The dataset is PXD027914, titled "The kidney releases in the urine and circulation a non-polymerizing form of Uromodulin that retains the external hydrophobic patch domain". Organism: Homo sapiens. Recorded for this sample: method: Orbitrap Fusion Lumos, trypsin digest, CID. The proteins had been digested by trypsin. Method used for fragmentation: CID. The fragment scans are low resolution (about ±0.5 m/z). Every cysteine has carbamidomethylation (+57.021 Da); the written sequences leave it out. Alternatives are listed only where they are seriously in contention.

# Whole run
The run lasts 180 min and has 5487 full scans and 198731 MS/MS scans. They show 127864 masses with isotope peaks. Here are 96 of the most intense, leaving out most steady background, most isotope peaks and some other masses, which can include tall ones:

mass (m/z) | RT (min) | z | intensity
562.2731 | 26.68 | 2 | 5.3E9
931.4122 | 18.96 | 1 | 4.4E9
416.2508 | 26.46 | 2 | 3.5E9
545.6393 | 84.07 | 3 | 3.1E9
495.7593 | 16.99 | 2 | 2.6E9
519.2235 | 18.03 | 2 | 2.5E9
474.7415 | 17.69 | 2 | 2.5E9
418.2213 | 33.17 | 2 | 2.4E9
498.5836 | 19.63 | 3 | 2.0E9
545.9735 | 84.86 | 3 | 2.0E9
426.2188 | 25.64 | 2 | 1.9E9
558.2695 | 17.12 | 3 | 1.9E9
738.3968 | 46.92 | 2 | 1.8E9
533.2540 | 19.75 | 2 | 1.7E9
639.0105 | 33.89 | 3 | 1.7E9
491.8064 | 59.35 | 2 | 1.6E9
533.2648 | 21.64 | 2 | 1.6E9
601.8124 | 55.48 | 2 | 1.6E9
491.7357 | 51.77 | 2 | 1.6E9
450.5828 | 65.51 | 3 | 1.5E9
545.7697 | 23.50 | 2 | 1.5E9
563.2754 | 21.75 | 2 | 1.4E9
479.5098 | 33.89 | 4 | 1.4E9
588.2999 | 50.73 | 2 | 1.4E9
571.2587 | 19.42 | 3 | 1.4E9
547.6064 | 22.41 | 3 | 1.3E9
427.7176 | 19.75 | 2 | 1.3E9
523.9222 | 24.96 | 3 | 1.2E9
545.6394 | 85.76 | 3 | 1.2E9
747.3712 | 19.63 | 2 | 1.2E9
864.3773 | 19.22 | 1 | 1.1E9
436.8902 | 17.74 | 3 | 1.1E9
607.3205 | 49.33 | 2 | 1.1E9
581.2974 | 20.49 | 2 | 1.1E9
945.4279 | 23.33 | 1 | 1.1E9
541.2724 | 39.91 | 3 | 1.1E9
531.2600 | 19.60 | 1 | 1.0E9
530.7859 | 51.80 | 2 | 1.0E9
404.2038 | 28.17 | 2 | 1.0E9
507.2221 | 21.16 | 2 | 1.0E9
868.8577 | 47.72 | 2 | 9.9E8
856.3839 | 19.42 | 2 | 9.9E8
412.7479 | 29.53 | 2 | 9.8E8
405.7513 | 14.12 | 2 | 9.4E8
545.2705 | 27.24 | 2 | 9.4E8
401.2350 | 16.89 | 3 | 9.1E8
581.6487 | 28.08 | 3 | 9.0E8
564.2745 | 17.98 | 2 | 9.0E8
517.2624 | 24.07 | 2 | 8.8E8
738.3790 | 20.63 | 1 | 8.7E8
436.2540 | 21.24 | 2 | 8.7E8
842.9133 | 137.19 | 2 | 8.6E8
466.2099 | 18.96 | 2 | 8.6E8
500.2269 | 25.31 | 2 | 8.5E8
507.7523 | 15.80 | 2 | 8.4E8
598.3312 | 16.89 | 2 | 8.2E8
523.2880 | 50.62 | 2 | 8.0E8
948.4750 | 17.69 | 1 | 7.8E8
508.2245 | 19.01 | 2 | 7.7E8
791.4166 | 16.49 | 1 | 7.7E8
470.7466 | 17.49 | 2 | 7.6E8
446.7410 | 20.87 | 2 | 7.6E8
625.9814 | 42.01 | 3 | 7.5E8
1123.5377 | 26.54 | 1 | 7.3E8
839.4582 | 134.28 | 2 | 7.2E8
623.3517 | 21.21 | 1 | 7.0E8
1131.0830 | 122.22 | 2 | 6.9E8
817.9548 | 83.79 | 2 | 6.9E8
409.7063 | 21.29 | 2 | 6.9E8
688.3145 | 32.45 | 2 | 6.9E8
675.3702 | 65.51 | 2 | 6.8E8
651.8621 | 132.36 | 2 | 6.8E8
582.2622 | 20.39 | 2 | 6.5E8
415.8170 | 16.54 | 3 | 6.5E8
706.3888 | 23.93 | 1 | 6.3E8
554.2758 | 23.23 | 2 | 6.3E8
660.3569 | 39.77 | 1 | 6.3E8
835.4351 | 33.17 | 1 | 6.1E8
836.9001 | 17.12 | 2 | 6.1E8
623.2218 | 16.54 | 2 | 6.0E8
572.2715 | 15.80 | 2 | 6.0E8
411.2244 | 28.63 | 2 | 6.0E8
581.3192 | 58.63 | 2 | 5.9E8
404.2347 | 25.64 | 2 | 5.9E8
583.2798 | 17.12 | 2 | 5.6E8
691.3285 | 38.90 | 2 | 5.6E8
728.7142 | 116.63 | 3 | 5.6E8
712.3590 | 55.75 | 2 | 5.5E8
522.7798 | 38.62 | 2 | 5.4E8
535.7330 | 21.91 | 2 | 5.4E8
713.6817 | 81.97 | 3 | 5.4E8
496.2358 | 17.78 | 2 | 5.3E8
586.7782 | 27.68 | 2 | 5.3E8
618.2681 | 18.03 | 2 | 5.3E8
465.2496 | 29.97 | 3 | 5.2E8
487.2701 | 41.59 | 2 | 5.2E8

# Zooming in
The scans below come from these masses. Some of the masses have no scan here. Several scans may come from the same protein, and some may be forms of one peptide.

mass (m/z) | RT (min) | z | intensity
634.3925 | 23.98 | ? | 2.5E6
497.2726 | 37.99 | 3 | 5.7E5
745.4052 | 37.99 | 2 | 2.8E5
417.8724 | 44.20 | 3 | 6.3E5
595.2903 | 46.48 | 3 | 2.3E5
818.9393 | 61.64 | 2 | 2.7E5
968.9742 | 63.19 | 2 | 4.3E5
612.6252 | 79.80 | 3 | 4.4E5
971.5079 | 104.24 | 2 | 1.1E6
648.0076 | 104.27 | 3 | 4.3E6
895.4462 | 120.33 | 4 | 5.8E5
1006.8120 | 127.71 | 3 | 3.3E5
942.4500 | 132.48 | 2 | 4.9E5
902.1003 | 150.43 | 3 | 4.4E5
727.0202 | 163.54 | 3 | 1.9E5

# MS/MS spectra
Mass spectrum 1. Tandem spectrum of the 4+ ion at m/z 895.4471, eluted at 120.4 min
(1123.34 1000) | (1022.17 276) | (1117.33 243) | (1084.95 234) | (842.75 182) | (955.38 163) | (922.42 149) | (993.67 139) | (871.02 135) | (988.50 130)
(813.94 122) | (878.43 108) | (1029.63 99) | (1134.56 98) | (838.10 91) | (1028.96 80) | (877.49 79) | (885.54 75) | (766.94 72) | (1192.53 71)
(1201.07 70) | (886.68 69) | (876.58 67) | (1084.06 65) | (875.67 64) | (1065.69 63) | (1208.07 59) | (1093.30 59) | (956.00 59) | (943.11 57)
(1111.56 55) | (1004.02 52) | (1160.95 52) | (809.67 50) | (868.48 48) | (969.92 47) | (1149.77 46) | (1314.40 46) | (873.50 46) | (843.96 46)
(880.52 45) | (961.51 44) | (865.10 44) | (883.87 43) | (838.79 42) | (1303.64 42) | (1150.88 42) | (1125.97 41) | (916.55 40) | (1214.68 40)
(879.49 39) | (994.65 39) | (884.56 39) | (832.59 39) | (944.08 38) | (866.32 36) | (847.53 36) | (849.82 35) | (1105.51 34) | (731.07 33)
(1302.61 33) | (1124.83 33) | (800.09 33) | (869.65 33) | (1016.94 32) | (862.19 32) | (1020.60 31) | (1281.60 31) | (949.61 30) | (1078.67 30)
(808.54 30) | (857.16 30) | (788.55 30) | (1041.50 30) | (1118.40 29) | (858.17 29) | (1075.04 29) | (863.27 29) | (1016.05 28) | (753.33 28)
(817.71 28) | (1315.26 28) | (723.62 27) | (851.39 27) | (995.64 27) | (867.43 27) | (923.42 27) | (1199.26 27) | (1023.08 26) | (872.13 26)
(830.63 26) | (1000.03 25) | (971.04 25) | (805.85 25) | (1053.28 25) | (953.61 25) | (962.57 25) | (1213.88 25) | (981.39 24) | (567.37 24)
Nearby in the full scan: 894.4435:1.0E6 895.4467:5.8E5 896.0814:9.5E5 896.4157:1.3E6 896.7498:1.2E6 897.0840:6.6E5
Annotated peaks: y8 at 878.43; y19^2+ at 1028.96; y25^3+ at 922.42; y26^3+ at 955.38; y27^3+ at 988.50; y28^3+ at 1022.17; y31^3+ at 1123.34; b12 at 1281.60; b11-H2O at 1134.56; y30^3+ or y20-NH3^2+ at 1084.95; y8 isotope at 879.49
Plausible peptides:
* VIDGMTVVHSIELQATDGHDRPLTN(deam)CSIINSGK (prob. 55%)
* VIDGMTVVHSIELQATDGHDRPLTNCSIIN(deam)SGK (prob. 30%)
* other (prob. 15%)
The fragments leave the site open.
From: Peptidyl-prolyl cis-trans isomerase C (PPIC, P45877)

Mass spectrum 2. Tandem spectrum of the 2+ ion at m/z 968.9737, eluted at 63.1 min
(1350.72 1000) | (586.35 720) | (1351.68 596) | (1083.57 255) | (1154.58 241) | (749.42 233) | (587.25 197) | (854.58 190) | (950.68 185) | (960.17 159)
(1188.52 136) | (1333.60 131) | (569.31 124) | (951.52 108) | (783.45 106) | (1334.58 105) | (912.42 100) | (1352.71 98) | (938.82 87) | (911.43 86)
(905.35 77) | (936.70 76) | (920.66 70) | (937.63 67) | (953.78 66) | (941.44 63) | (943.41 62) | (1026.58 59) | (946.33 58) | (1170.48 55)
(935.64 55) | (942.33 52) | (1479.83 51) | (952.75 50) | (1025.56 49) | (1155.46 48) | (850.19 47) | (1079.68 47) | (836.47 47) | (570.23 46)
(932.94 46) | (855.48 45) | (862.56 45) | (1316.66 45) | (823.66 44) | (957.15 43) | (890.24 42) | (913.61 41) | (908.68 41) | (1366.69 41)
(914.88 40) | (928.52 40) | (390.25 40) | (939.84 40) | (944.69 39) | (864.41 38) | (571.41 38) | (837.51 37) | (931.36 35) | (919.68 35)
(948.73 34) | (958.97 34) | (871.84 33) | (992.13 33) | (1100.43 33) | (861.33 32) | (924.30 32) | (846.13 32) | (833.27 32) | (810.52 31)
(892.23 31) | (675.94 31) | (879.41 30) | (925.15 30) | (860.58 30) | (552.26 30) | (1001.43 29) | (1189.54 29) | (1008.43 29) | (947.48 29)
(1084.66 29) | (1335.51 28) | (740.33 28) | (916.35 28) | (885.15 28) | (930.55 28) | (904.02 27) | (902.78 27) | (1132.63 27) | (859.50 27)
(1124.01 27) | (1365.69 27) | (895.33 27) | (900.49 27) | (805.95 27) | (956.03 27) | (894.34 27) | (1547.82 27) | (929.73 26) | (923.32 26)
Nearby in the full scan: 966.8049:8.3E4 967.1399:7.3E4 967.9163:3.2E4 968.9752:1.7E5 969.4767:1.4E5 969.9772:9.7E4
Annotated peaks: y3 at 390.25; y5 at 586.35; y6 at 749.42; y7 at 912.42; y8 at 1026.58; y9 at 1083.57; y10 at 1154.58; y12 at 1350.72; y13 at 1479.83; b5 at 587.25; b7 at 783.45; b8 at 854.58; b9 at 911.43; b10 at 1025.56; b11 at 1188.52; b14 at 1547.82; b8-H2O at 836.47; b11-H2O at 1170.48; b12-H2O at 1333.60; b5-H2O or y5-NH3 at 569.31; parent-H2O^2+ at 960.17; y7 isotope at 913.61; y9 isotope at 1084.66; y10 isotope at 1155.46; b11 isotope at 1189.54
Plausible peptides:
* LNQ(deam)TEPVAGNYYPVNTR (prob. 60%)
* LN(deam)QTEPVAGNYYPVNTR (prob. 35%)
The fragments leave the site open.
From: Lysosomal alpha-mannosidase (MAN2B1, O00754)

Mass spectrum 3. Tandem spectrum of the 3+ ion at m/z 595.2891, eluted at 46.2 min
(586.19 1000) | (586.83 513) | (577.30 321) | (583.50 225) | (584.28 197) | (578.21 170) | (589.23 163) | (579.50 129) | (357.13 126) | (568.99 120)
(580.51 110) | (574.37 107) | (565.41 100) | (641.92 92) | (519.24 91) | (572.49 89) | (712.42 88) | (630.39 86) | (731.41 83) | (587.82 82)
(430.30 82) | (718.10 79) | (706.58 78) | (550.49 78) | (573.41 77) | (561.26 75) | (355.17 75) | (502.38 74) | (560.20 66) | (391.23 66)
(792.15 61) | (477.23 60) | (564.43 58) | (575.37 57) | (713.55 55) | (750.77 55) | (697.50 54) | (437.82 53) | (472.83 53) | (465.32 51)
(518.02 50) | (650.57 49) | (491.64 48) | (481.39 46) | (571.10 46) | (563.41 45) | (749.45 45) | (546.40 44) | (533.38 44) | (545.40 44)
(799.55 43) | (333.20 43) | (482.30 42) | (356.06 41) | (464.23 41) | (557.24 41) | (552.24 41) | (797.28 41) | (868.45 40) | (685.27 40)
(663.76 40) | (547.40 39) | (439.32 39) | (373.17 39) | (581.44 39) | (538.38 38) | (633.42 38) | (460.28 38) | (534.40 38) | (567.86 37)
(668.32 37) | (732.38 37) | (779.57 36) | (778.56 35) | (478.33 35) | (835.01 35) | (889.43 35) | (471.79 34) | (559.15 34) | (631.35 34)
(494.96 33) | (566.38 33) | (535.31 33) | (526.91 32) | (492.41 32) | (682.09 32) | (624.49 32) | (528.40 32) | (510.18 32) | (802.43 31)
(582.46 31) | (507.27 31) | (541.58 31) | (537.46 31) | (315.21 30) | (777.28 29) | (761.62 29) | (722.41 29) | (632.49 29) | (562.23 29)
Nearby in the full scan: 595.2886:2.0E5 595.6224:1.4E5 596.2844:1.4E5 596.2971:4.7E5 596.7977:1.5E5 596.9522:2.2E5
Annotated peaks: y4 at 502.38; y5 at 630.39; y6 at 731.41; y7 at 802.43; b3 at 510.18; b6 at 868.45; b9^2+ at 577.30; b10^2+ at 641.92; b9-H2O^2+ at 568.99; y5 isotope at 631.35; y6 isotope at 732.38
Plausible peptides:
* WWHQ(deam)QTNATQEVVR (prob. 40%)
* WWHQQ(deam)TNATQEVVR (prob. 30%)
* WWHQQTN(deam)ATQEVVR (prob. 25%)
The fragments leave the site open.
From: Lysosomal alpha-mannosidase (MAN2B1, O00754)

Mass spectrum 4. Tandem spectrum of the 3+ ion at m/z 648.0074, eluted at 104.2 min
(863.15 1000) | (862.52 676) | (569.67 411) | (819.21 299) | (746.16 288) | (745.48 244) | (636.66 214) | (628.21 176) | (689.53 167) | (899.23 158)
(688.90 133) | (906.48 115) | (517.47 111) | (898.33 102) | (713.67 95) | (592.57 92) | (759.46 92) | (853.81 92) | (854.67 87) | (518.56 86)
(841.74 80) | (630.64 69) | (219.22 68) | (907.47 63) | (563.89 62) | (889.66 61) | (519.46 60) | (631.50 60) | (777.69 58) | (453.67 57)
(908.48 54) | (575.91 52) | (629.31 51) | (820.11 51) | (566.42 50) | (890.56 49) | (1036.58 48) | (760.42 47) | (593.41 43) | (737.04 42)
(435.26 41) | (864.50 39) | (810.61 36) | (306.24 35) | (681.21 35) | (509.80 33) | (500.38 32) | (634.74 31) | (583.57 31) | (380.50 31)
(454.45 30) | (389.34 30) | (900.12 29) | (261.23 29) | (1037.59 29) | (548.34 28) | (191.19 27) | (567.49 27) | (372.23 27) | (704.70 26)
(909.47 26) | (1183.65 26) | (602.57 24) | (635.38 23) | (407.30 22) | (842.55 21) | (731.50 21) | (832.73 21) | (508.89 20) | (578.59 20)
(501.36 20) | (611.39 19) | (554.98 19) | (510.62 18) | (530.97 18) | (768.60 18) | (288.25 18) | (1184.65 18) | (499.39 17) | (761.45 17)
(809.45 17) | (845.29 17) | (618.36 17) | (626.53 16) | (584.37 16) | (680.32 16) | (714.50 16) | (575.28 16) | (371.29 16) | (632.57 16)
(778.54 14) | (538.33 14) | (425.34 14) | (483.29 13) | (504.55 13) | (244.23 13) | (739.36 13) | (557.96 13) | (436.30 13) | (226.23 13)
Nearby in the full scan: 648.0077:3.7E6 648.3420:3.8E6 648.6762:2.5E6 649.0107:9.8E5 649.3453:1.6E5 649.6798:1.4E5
Annotated peaks: y2 at 261.23; y3 at 389.34; y4 at 517.47; y6 at 759.46; y7 at 906.48; y11^2+ at 688.90; y12^2+ at 745.48; y13^2+ at 819.21; y14^2+ at 862.52; b2 at 219.22; b3 at 306.24; b5 at 566.42; b9 at 1036.58; b10 at 1183.65; b10^2+ at 592.57; b12^2+ at 713.67; b13^2+ at 777.69; b14^2+ at 841.74; y3-NH3 at 372.23; y14-H2O^3+ at 569.67; b4-H2O at 435.26; b5-H2O at 548.34; a2 at 191.19; y15^2+ or b15^2+ at 898.33; b4-H2O isotope at 436.30; y6 isotope at 760.42; y7 isotope at 907.47; b9 isotope at 1037.59; b10 isotope at 1184.65
Plausible peptides:
* FASFIDKVQFLEQQNK (prob. 99%)
From: Keratin, type II cytoskeletal 4 (KRT4, P19013) (or a close relative), a common contaminant

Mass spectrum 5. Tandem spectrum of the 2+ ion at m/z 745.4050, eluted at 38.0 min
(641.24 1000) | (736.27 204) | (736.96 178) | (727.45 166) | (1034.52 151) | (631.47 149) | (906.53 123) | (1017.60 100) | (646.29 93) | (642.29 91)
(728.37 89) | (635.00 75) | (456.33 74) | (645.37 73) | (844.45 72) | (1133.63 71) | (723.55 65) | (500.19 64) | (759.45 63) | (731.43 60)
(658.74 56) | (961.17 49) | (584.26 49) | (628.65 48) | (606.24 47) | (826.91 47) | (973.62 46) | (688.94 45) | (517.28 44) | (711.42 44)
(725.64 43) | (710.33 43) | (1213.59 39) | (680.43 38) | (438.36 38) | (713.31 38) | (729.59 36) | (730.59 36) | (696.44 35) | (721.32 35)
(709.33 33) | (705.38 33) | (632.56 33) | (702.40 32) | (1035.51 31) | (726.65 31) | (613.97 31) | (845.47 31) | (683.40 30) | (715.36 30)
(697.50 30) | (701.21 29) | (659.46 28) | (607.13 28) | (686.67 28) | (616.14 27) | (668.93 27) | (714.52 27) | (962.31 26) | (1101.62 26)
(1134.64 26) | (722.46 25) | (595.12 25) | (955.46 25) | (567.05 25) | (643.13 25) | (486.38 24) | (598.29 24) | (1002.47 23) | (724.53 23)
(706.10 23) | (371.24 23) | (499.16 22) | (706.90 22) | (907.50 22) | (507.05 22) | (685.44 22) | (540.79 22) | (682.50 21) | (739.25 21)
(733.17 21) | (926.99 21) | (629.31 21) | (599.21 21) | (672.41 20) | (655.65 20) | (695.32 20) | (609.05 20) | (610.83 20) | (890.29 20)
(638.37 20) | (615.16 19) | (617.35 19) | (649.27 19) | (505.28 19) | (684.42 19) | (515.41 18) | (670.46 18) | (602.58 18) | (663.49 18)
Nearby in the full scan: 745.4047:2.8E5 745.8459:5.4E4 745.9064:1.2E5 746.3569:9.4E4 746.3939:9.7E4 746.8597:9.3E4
Compared with scan 4, this peptide measures about 452.20 Da lighter. Shared peaks include that scan's y4, y6 and y7. Shifted by that mass: that scan's b10 to 731.43 (b6 here).
Annotated peaks: y4 at 517.28; y5 at 646.29; y6 at 759.45; y7 at 906.53; y8 at 1034.52; y9 at 1133.63; y10^2+ at 631.47; b4 at 456.33; b6 at 731.43; b7 at 844.45; b8 at 973.62; b9 at 1101.62; y5-NH3 at 629.31; y8-NH3 at 1017.60; b4-H2O at 438.36; parent-H2O^2+ at 736.27; b7 isotope at 845.47; y7 isotope at 907.50; y8 isotope at 1035.51; y9 isotope at 1134.64
Plausible peptides:
* IDKVQFLEQQNK (prob. 99%)
From: Keratin, type II cytoskeletal 4 (KRT4, P19013) (or a close relative), a common contaminant

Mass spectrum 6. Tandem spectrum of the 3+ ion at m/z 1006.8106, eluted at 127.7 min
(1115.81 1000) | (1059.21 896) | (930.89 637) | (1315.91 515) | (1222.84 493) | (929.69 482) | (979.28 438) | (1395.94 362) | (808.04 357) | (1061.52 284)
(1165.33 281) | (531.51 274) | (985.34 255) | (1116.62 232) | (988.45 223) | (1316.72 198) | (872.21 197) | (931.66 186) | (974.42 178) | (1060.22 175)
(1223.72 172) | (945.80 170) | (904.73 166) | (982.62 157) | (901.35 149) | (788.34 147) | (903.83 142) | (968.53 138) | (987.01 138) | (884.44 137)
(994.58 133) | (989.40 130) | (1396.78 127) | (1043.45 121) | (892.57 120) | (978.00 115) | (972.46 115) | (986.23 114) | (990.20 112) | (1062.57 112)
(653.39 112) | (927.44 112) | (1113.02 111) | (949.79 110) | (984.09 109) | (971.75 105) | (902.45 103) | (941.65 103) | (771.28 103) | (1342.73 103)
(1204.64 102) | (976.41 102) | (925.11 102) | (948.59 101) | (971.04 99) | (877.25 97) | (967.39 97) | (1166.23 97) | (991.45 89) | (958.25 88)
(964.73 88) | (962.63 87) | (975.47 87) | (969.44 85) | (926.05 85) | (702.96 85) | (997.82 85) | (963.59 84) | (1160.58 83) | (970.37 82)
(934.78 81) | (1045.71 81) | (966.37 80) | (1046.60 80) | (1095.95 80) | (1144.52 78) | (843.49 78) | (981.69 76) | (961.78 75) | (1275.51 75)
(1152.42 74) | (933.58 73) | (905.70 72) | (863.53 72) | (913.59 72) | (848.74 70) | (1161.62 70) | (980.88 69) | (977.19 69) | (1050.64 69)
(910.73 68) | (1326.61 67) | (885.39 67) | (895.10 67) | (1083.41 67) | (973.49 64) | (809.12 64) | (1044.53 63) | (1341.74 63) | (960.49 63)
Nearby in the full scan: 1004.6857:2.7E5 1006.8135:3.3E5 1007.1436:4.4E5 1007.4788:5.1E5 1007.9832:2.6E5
Annotated peaks: y12^2+ at 702.96; y14^2+ at 808.04; y15^2+ at 872.21; y16^2+ at 929.69; y18^2+ at 1059.21; y19^2+ at 1115.81; y20^2+ at 1165.33; y21^2+ at 1222.84; y22^2+ at 1315.91; y23^2+ at 1395.94; y23^3+ at 930.89; b6 at 788.34; b7 at 901.35; b9 at 1160.58; b10 at 1275.51; b6-NH3 or y20-H2O^3+ at 771.28; y17^2+ or b16^2+ at 979.28; b8-H2O or y9-H2O at 1043.45; y9 or b8 at 1061.52; b7 isotope at 902.45; b9 isotope at 1161.62
Plausible peptides:
* NLCWDVLCVDQPLVEDPRSPEYNAK as its M+1 isotope (prob. 95%)
From: Lysosomal alpha-mannosidase (MAN2B1, O00754)

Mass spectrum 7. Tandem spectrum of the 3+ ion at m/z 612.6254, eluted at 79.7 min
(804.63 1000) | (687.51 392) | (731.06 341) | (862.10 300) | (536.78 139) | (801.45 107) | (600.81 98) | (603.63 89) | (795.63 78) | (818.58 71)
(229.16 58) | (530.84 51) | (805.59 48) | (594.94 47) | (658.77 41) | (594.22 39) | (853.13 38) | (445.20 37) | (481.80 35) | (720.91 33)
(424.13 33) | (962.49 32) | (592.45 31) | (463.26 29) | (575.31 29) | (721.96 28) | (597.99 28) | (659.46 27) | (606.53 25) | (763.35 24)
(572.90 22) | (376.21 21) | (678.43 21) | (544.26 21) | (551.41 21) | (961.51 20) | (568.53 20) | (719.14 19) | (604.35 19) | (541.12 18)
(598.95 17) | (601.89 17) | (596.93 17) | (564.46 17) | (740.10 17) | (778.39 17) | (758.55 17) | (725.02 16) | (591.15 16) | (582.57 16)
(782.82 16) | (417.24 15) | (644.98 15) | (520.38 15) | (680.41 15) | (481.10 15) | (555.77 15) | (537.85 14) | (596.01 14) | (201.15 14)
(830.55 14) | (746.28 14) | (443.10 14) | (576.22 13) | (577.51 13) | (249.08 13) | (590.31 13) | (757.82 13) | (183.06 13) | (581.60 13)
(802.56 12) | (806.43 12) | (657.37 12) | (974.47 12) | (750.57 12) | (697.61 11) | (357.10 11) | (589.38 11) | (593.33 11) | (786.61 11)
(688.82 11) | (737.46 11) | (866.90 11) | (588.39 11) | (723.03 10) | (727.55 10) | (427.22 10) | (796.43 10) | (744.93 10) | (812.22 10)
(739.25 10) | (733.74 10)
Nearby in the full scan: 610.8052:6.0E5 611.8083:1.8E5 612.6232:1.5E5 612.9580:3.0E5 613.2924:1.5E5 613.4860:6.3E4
Annotated peaks: y4 at 544.26; y9^2+ at 551.41; y11^2+ at 658.77; y12^2+ at 687.51; y13^2+ at 731.06; y14^2+ at 804.63; y14^3+ at 536.78; y15^2+ at 862.10; b2 at 229.16; b3 at 376.21; b4 at 463.26; b4-H2O at 445.20
Plausible peptides:
* IDFSGSQDN(deam)LTITMHR (prob. 80%)
* IDFSGSQ(deam)DNLTITMHR (prob. 15%)
The fragments leave the site open.
From: T-cell antigen CD7 (CD7, P09564)

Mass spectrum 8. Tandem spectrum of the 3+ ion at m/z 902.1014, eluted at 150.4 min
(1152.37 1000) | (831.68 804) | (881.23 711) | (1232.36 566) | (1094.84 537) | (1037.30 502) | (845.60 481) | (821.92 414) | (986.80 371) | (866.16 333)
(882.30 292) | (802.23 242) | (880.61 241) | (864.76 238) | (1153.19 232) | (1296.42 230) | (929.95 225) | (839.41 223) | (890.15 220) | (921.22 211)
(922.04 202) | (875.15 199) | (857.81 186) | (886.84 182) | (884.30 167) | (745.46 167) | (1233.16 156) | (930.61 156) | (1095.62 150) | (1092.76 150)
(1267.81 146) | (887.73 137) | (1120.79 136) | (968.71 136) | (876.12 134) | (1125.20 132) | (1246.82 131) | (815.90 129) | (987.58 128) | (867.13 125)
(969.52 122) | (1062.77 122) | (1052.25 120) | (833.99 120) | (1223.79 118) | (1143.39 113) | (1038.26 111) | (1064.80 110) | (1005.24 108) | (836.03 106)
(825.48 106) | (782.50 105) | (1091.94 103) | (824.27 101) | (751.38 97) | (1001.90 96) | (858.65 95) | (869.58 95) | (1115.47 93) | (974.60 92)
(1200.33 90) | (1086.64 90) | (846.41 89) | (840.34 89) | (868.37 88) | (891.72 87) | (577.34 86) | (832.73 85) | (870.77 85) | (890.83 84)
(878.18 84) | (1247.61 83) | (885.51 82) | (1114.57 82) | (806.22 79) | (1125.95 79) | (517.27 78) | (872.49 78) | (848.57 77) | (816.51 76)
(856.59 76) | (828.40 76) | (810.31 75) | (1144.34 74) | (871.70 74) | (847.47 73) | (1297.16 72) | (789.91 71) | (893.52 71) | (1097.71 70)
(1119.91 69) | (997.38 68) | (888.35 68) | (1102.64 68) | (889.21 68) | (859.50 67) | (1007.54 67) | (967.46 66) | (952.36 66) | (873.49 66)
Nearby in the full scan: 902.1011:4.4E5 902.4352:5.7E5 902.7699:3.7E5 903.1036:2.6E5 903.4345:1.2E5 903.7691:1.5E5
Annotated peaks: y5 at 577.34; y7 at 839.41; y8 at 967.46; y9 at 1114.57; y12^2+ at 745.46; y13^2+ at 802.23; y14^2+ at 866.16; y15^2+ at 929.95; y16^2+ at 986.80; y17^2+ at 1037.30; y18^2+ at 1094.84; y19^2+ at 1152.37; y20^2+ at 1232.36; y20^3+ at 821.92; y21^2+ at 1267.81; y21^3+ at 845.60; y22^2+ at 1296.42; b5 at 517.27; b10 at 1102.64; b15^2+ at 869.58; b18^2+ at 1064.80; b8-H2O at 828.40; y7 isotope at 840.34
Plausible peptides:
* LGACN(deam)DTLQQLM(ox)EVFKFDTISEK (prob. 85%)
* LGACNDTLQ(deam)QLM(ox)EVFKFDTISEK (prob. 5%)
The fragments leave the site open.
From: Antithrombin-III (SERPINC1, P01008)

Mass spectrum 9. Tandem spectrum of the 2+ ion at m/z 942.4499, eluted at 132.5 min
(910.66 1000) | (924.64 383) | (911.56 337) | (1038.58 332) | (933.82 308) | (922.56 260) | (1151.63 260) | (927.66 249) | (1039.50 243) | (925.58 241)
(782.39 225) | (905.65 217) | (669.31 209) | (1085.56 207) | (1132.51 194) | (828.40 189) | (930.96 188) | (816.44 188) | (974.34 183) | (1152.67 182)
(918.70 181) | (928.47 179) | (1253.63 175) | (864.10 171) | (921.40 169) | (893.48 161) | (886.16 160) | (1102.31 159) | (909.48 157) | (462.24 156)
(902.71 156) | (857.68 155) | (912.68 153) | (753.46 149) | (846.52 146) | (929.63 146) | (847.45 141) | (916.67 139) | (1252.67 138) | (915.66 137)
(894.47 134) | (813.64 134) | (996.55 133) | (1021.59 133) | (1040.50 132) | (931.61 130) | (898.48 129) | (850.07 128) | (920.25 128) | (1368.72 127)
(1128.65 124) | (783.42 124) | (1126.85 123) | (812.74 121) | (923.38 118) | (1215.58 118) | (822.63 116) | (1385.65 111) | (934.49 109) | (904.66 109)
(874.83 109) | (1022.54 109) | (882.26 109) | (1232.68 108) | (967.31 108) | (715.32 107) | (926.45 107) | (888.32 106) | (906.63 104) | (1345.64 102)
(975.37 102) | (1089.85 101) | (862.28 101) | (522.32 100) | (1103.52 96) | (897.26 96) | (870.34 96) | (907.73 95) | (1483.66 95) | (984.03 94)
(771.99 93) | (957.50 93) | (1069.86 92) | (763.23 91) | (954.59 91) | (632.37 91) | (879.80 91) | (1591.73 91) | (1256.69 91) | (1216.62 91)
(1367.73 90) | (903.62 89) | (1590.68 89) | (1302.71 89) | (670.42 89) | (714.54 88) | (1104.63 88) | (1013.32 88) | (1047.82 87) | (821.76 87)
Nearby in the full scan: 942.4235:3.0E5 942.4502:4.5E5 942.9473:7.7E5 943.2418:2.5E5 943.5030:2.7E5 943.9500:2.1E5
Annotated peaks: y4 at 522.32; y5 at 669.31; y6 at 782.39; y7 at 910.66; y8 at 1038.58; y9 at 1151.63; y10 at 1252.67; y11 at 1367.73; b6 at 632.37; b9 at 974.34; b11 at 1215.58; b14 at 1590.68; y7-NH3 at 893.48; b7-H2O at 715.32; b8-H2O at 828.40; parent-H2O^2+ at 933.82; y5 isotope at 670.42; y6 isotope at 783.42; y7 isotope at 911.56; b9 isotope at 975.37; y8 isotope at 1039.50; y9 isotope at 1152.67; b11 isotope at 1216.62; b14 isotope at 1591.73
Plausible peptides:
* LGACN(deam)DTLQQLM(ox)EVFK (prob. 90%)
From: Antithrombin-III (SERPINC1, P01008)

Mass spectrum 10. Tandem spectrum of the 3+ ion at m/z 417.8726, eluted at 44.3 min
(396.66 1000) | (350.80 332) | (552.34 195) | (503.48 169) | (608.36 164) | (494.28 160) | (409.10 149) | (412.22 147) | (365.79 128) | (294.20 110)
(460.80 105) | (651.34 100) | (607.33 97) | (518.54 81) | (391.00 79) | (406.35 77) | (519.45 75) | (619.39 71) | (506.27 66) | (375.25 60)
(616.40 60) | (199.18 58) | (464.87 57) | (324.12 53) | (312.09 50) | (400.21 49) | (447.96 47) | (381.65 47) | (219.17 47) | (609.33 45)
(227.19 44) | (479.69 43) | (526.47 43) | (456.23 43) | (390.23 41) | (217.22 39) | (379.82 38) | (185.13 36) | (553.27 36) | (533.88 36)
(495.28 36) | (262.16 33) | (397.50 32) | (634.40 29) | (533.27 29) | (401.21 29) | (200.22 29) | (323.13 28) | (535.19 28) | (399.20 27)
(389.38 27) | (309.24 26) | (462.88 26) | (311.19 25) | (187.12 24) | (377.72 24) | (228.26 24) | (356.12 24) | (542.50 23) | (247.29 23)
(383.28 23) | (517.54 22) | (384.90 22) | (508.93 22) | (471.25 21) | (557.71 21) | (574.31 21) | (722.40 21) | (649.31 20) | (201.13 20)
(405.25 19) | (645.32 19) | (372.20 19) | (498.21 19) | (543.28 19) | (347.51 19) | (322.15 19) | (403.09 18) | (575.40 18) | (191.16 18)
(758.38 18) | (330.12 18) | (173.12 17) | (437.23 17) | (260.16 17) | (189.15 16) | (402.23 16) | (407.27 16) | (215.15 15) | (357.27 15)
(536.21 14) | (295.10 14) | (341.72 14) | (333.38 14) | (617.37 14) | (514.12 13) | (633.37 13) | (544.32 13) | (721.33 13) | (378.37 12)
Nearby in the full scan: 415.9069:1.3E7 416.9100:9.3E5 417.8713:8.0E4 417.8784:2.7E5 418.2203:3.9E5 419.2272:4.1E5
Annotated peaks: y2 at 262.16; y6^2+ at 350.80; b2 at 324.12; b4 at 552.34; b5 at 649.31; a3 at 409.10; parent-H2O^3+ at 412.22; b4 isotope at 553.27
Plausible peptides:
* WHIDPFGHSR (prob. 99%)
From: Lysosomal alpha-mannosidase (MAN2B1, O00754)

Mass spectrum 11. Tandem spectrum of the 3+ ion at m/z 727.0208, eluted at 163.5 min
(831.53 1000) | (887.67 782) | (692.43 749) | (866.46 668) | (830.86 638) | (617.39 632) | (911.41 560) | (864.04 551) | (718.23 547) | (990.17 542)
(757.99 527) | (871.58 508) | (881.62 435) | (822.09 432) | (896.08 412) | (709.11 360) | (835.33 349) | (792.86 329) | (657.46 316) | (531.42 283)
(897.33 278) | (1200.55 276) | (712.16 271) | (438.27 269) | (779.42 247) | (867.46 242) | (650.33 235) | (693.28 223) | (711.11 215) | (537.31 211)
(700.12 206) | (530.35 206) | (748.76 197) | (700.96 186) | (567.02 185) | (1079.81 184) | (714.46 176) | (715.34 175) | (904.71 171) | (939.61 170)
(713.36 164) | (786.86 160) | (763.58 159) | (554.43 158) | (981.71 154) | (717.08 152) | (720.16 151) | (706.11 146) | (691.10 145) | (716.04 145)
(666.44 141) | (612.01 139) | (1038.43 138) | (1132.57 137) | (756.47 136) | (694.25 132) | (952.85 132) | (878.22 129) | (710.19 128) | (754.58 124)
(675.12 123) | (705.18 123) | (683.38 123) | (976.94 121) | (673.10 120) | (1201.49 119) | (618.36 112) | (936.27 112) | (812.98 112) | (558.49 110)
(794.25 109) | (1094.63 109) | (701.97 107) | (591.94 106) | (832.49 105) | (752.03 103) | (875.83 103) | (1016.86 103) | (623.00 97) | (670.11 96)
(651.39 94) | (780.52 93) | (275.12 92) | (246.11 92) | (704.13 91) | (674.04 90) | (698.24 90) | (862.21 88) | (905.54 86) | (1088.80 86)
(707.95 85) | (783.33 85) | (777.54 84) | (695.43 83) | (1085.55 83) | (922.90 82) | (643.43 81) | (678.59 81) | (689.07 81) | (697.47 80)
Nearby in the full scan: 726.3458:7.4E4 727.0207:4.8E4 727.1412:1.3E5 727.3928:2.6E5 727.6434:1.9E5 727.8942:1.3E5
Annotated peaks: y3 at 275.12; y4 at 438.27; y5 at 537.31; y6 at 650.33; y7 at 779.42; y8 at 866.46; y10 at 1094.63; y11^2+ at 612.01; y16^2+ at 939.61; y17^2+ at 990.17; b7 at 794.25; b9 at 1085.55; b10 at 1200.55; b11^2+ at 657.46; b14^2+ at 822.09; b15^2+ at 871.58; y6 isotope at 651.39; y7 isotope at 780.52; y8 isotope at 867.46; b10 isotope at 1201.49
Plausible peptides:
* SLTFN(deam)ETYQDISELVYGAK (prob. 60%)
* SLTFNETYQ(deam)DISELVYGAK (prob. 20%)
* other (prob. 20%)
The fragments leave the site open.
From: Antithrombin-III (SERPINC1, P01008), if the peptide is right

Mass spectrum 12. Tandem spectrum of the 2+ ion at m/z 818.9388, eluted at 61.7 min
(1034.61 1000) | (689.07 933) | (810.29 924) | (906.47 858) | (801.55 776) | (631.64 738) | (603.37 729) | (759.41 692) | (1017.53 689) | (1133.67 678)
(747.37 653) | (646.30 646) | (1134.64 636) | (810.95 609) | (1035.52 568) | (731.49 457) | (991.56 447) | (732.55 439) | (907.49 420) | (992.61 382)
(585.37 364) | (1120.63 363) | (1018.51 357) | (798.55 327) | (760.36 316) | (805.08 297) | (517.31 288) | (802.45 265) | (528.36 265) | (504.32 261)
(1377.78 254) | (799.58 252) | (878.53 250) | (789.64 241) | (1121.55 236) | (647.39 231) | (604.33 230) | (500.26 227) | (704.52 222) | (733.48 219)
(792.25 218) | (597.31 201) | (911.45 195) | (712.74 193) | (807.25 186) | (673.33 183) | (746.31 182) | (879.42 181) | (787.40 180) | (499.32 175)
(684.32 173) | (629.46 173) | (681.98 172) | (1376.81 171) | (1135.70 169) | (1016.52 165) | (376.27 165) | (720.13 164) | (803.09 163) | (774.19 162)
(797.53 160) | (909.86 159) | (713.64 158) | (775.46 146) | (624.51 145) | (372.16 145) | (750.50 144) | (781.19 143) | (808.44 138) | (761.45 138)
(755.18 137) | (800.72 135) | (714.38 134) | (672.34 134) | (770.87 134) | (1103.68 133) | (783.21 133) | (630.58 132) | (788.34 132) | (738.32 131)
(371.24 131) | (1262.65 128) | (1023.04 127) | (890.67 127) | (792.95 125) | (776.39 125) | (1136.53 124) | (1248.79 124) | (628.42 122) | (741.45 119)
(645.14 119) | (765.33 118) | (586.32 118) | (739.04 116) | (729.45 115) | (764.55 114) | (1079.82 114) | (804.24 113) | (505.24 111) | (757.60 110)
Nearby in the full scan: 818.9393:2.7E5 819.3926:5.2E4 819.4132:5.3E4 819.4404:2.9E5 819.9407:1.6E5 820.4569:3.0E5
Compared with scan 5, this peptide measures about 147.07 Da heavier. The peaks in common include scan 5's y4, y5, y6, y7, y8, y9 and y10^2+. Moved by the same mass: scan 5's b4 to 603.37 (b5 here), b6 to 878.53 (b7 here), b7 to 991.56 (b8 here), b8 to 1120.63 (b9 here).
Annotated peaks: y4 at 517.31; y5 at 646.30; y6 at 759.41; y7 at 906.47; y8 at 1034.61; y9 at 1133.67; y10^2+ at 631.64; b3 at 376.27; b4 at 504.32; b5 at 603.37; b6 at 731.49; b7 at 878.53; b8 at 991.56; b9 at 1120.63; y4-H2O at 499.32; y4-NH3 at 500.26; y6-H2O at 741.45; y8-H2O at 1016.52; b5-H2O at 585.37; b6-NH3 at 714.38; y11^2+ or b11^2+ at 689.07; y11 or b11 at 1376.81; parent-H2O^2+ at 810.29; b4 isotope at 505.24; b5 isotope at 604.33; y5 isotope at 647.39; y6 isotope at 760.36; b7 isotope at 879.42; y7 isotope at 907.49; y8 isotope at 1035.52; b9 isotope at 1121.55
Plausible peptides:
* FIDKVQFLEQQNK (prob. 99%)
From: Keratin, type II cytoskeletal 4 (KRT4, P19013) (or a close relative), a common contaminant

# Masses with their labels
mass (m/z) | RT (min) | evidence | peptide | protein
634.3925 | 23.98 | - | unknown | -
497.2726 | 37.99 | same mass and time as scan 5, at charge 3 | IDKVQFLEQQNK | KRT4 (or a close relative), a contaminant
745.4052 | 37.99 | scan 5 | IDKVQFLEQQNK | KRT4 (or a close relative), a contaminant
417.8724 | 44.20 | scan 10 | WHIDPFGHSR | MAN2B1
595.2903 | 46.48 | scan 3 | WWHQ(deam)QTNATQEVVR (site uncertain) | MAN2B1
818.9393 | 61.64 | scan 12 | FIDKVQFLEQQNK | KRT4 (or a close relative), a contaminant
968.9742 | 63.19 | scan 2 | LNQ(deam)TEPVAGNYYPVNTR (site uncertain) | MAN2B1
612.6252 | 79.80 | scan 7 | IDFSGSQDN(deam)LTITMHR (site uncertain) | CD7
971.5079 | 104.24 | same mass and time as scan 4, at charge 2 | FASFIDKVQFLEQQNK | KRT4 (or a close relative), a contaminant
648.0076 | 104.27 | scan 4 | FASFIDKVQFLEQQNK | KRT4 (or a close relative), a contaminant
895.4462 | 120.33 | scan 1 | VIDGMTVVHSIELQATDGHDRPLTN(deam)CSIINSGK (site uncertain) | PPIC
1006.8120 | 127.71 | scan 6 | NLCWDVLCVDQPLVEDPRSPEYNAK as its M+1 isotope | MAN2B1
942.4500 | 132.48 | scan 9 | LGACN(deam)DTLQQLM(ox)EVFK | SERPINC1
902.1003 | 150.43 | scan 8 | LGACN(deam)DTLQQLM(ox)EVFKFDTISEK (site uncertain) | SERPINC1
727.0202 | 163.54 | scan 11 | SLTFN(deam)ETYQDISELVYGAK (uncertain) | SERPINC1, if the peptide is right

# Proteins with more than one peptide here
- Scans 2, 3, 6 and 10: 4 peptides of Lysosomal alpha-mannosidase (MAN2B1, O00754). These scans cover residues 127-140, 193-202, 266-290 and 765-781 of its 1011 residues.
- Scans 4, 5 and 12: 3 peptides of Keratin, type II cytoskeletal 4 (KRT4, P19013), a common contaminant. These scans cover residues 148-163 of its 520 residues.
- Scans 8 and 9: 2 peptides of Antithrombin-III (SERPINC1, P01008). These scans cover residues 124-146 of its 464 residues. Scan 11 may belong here too.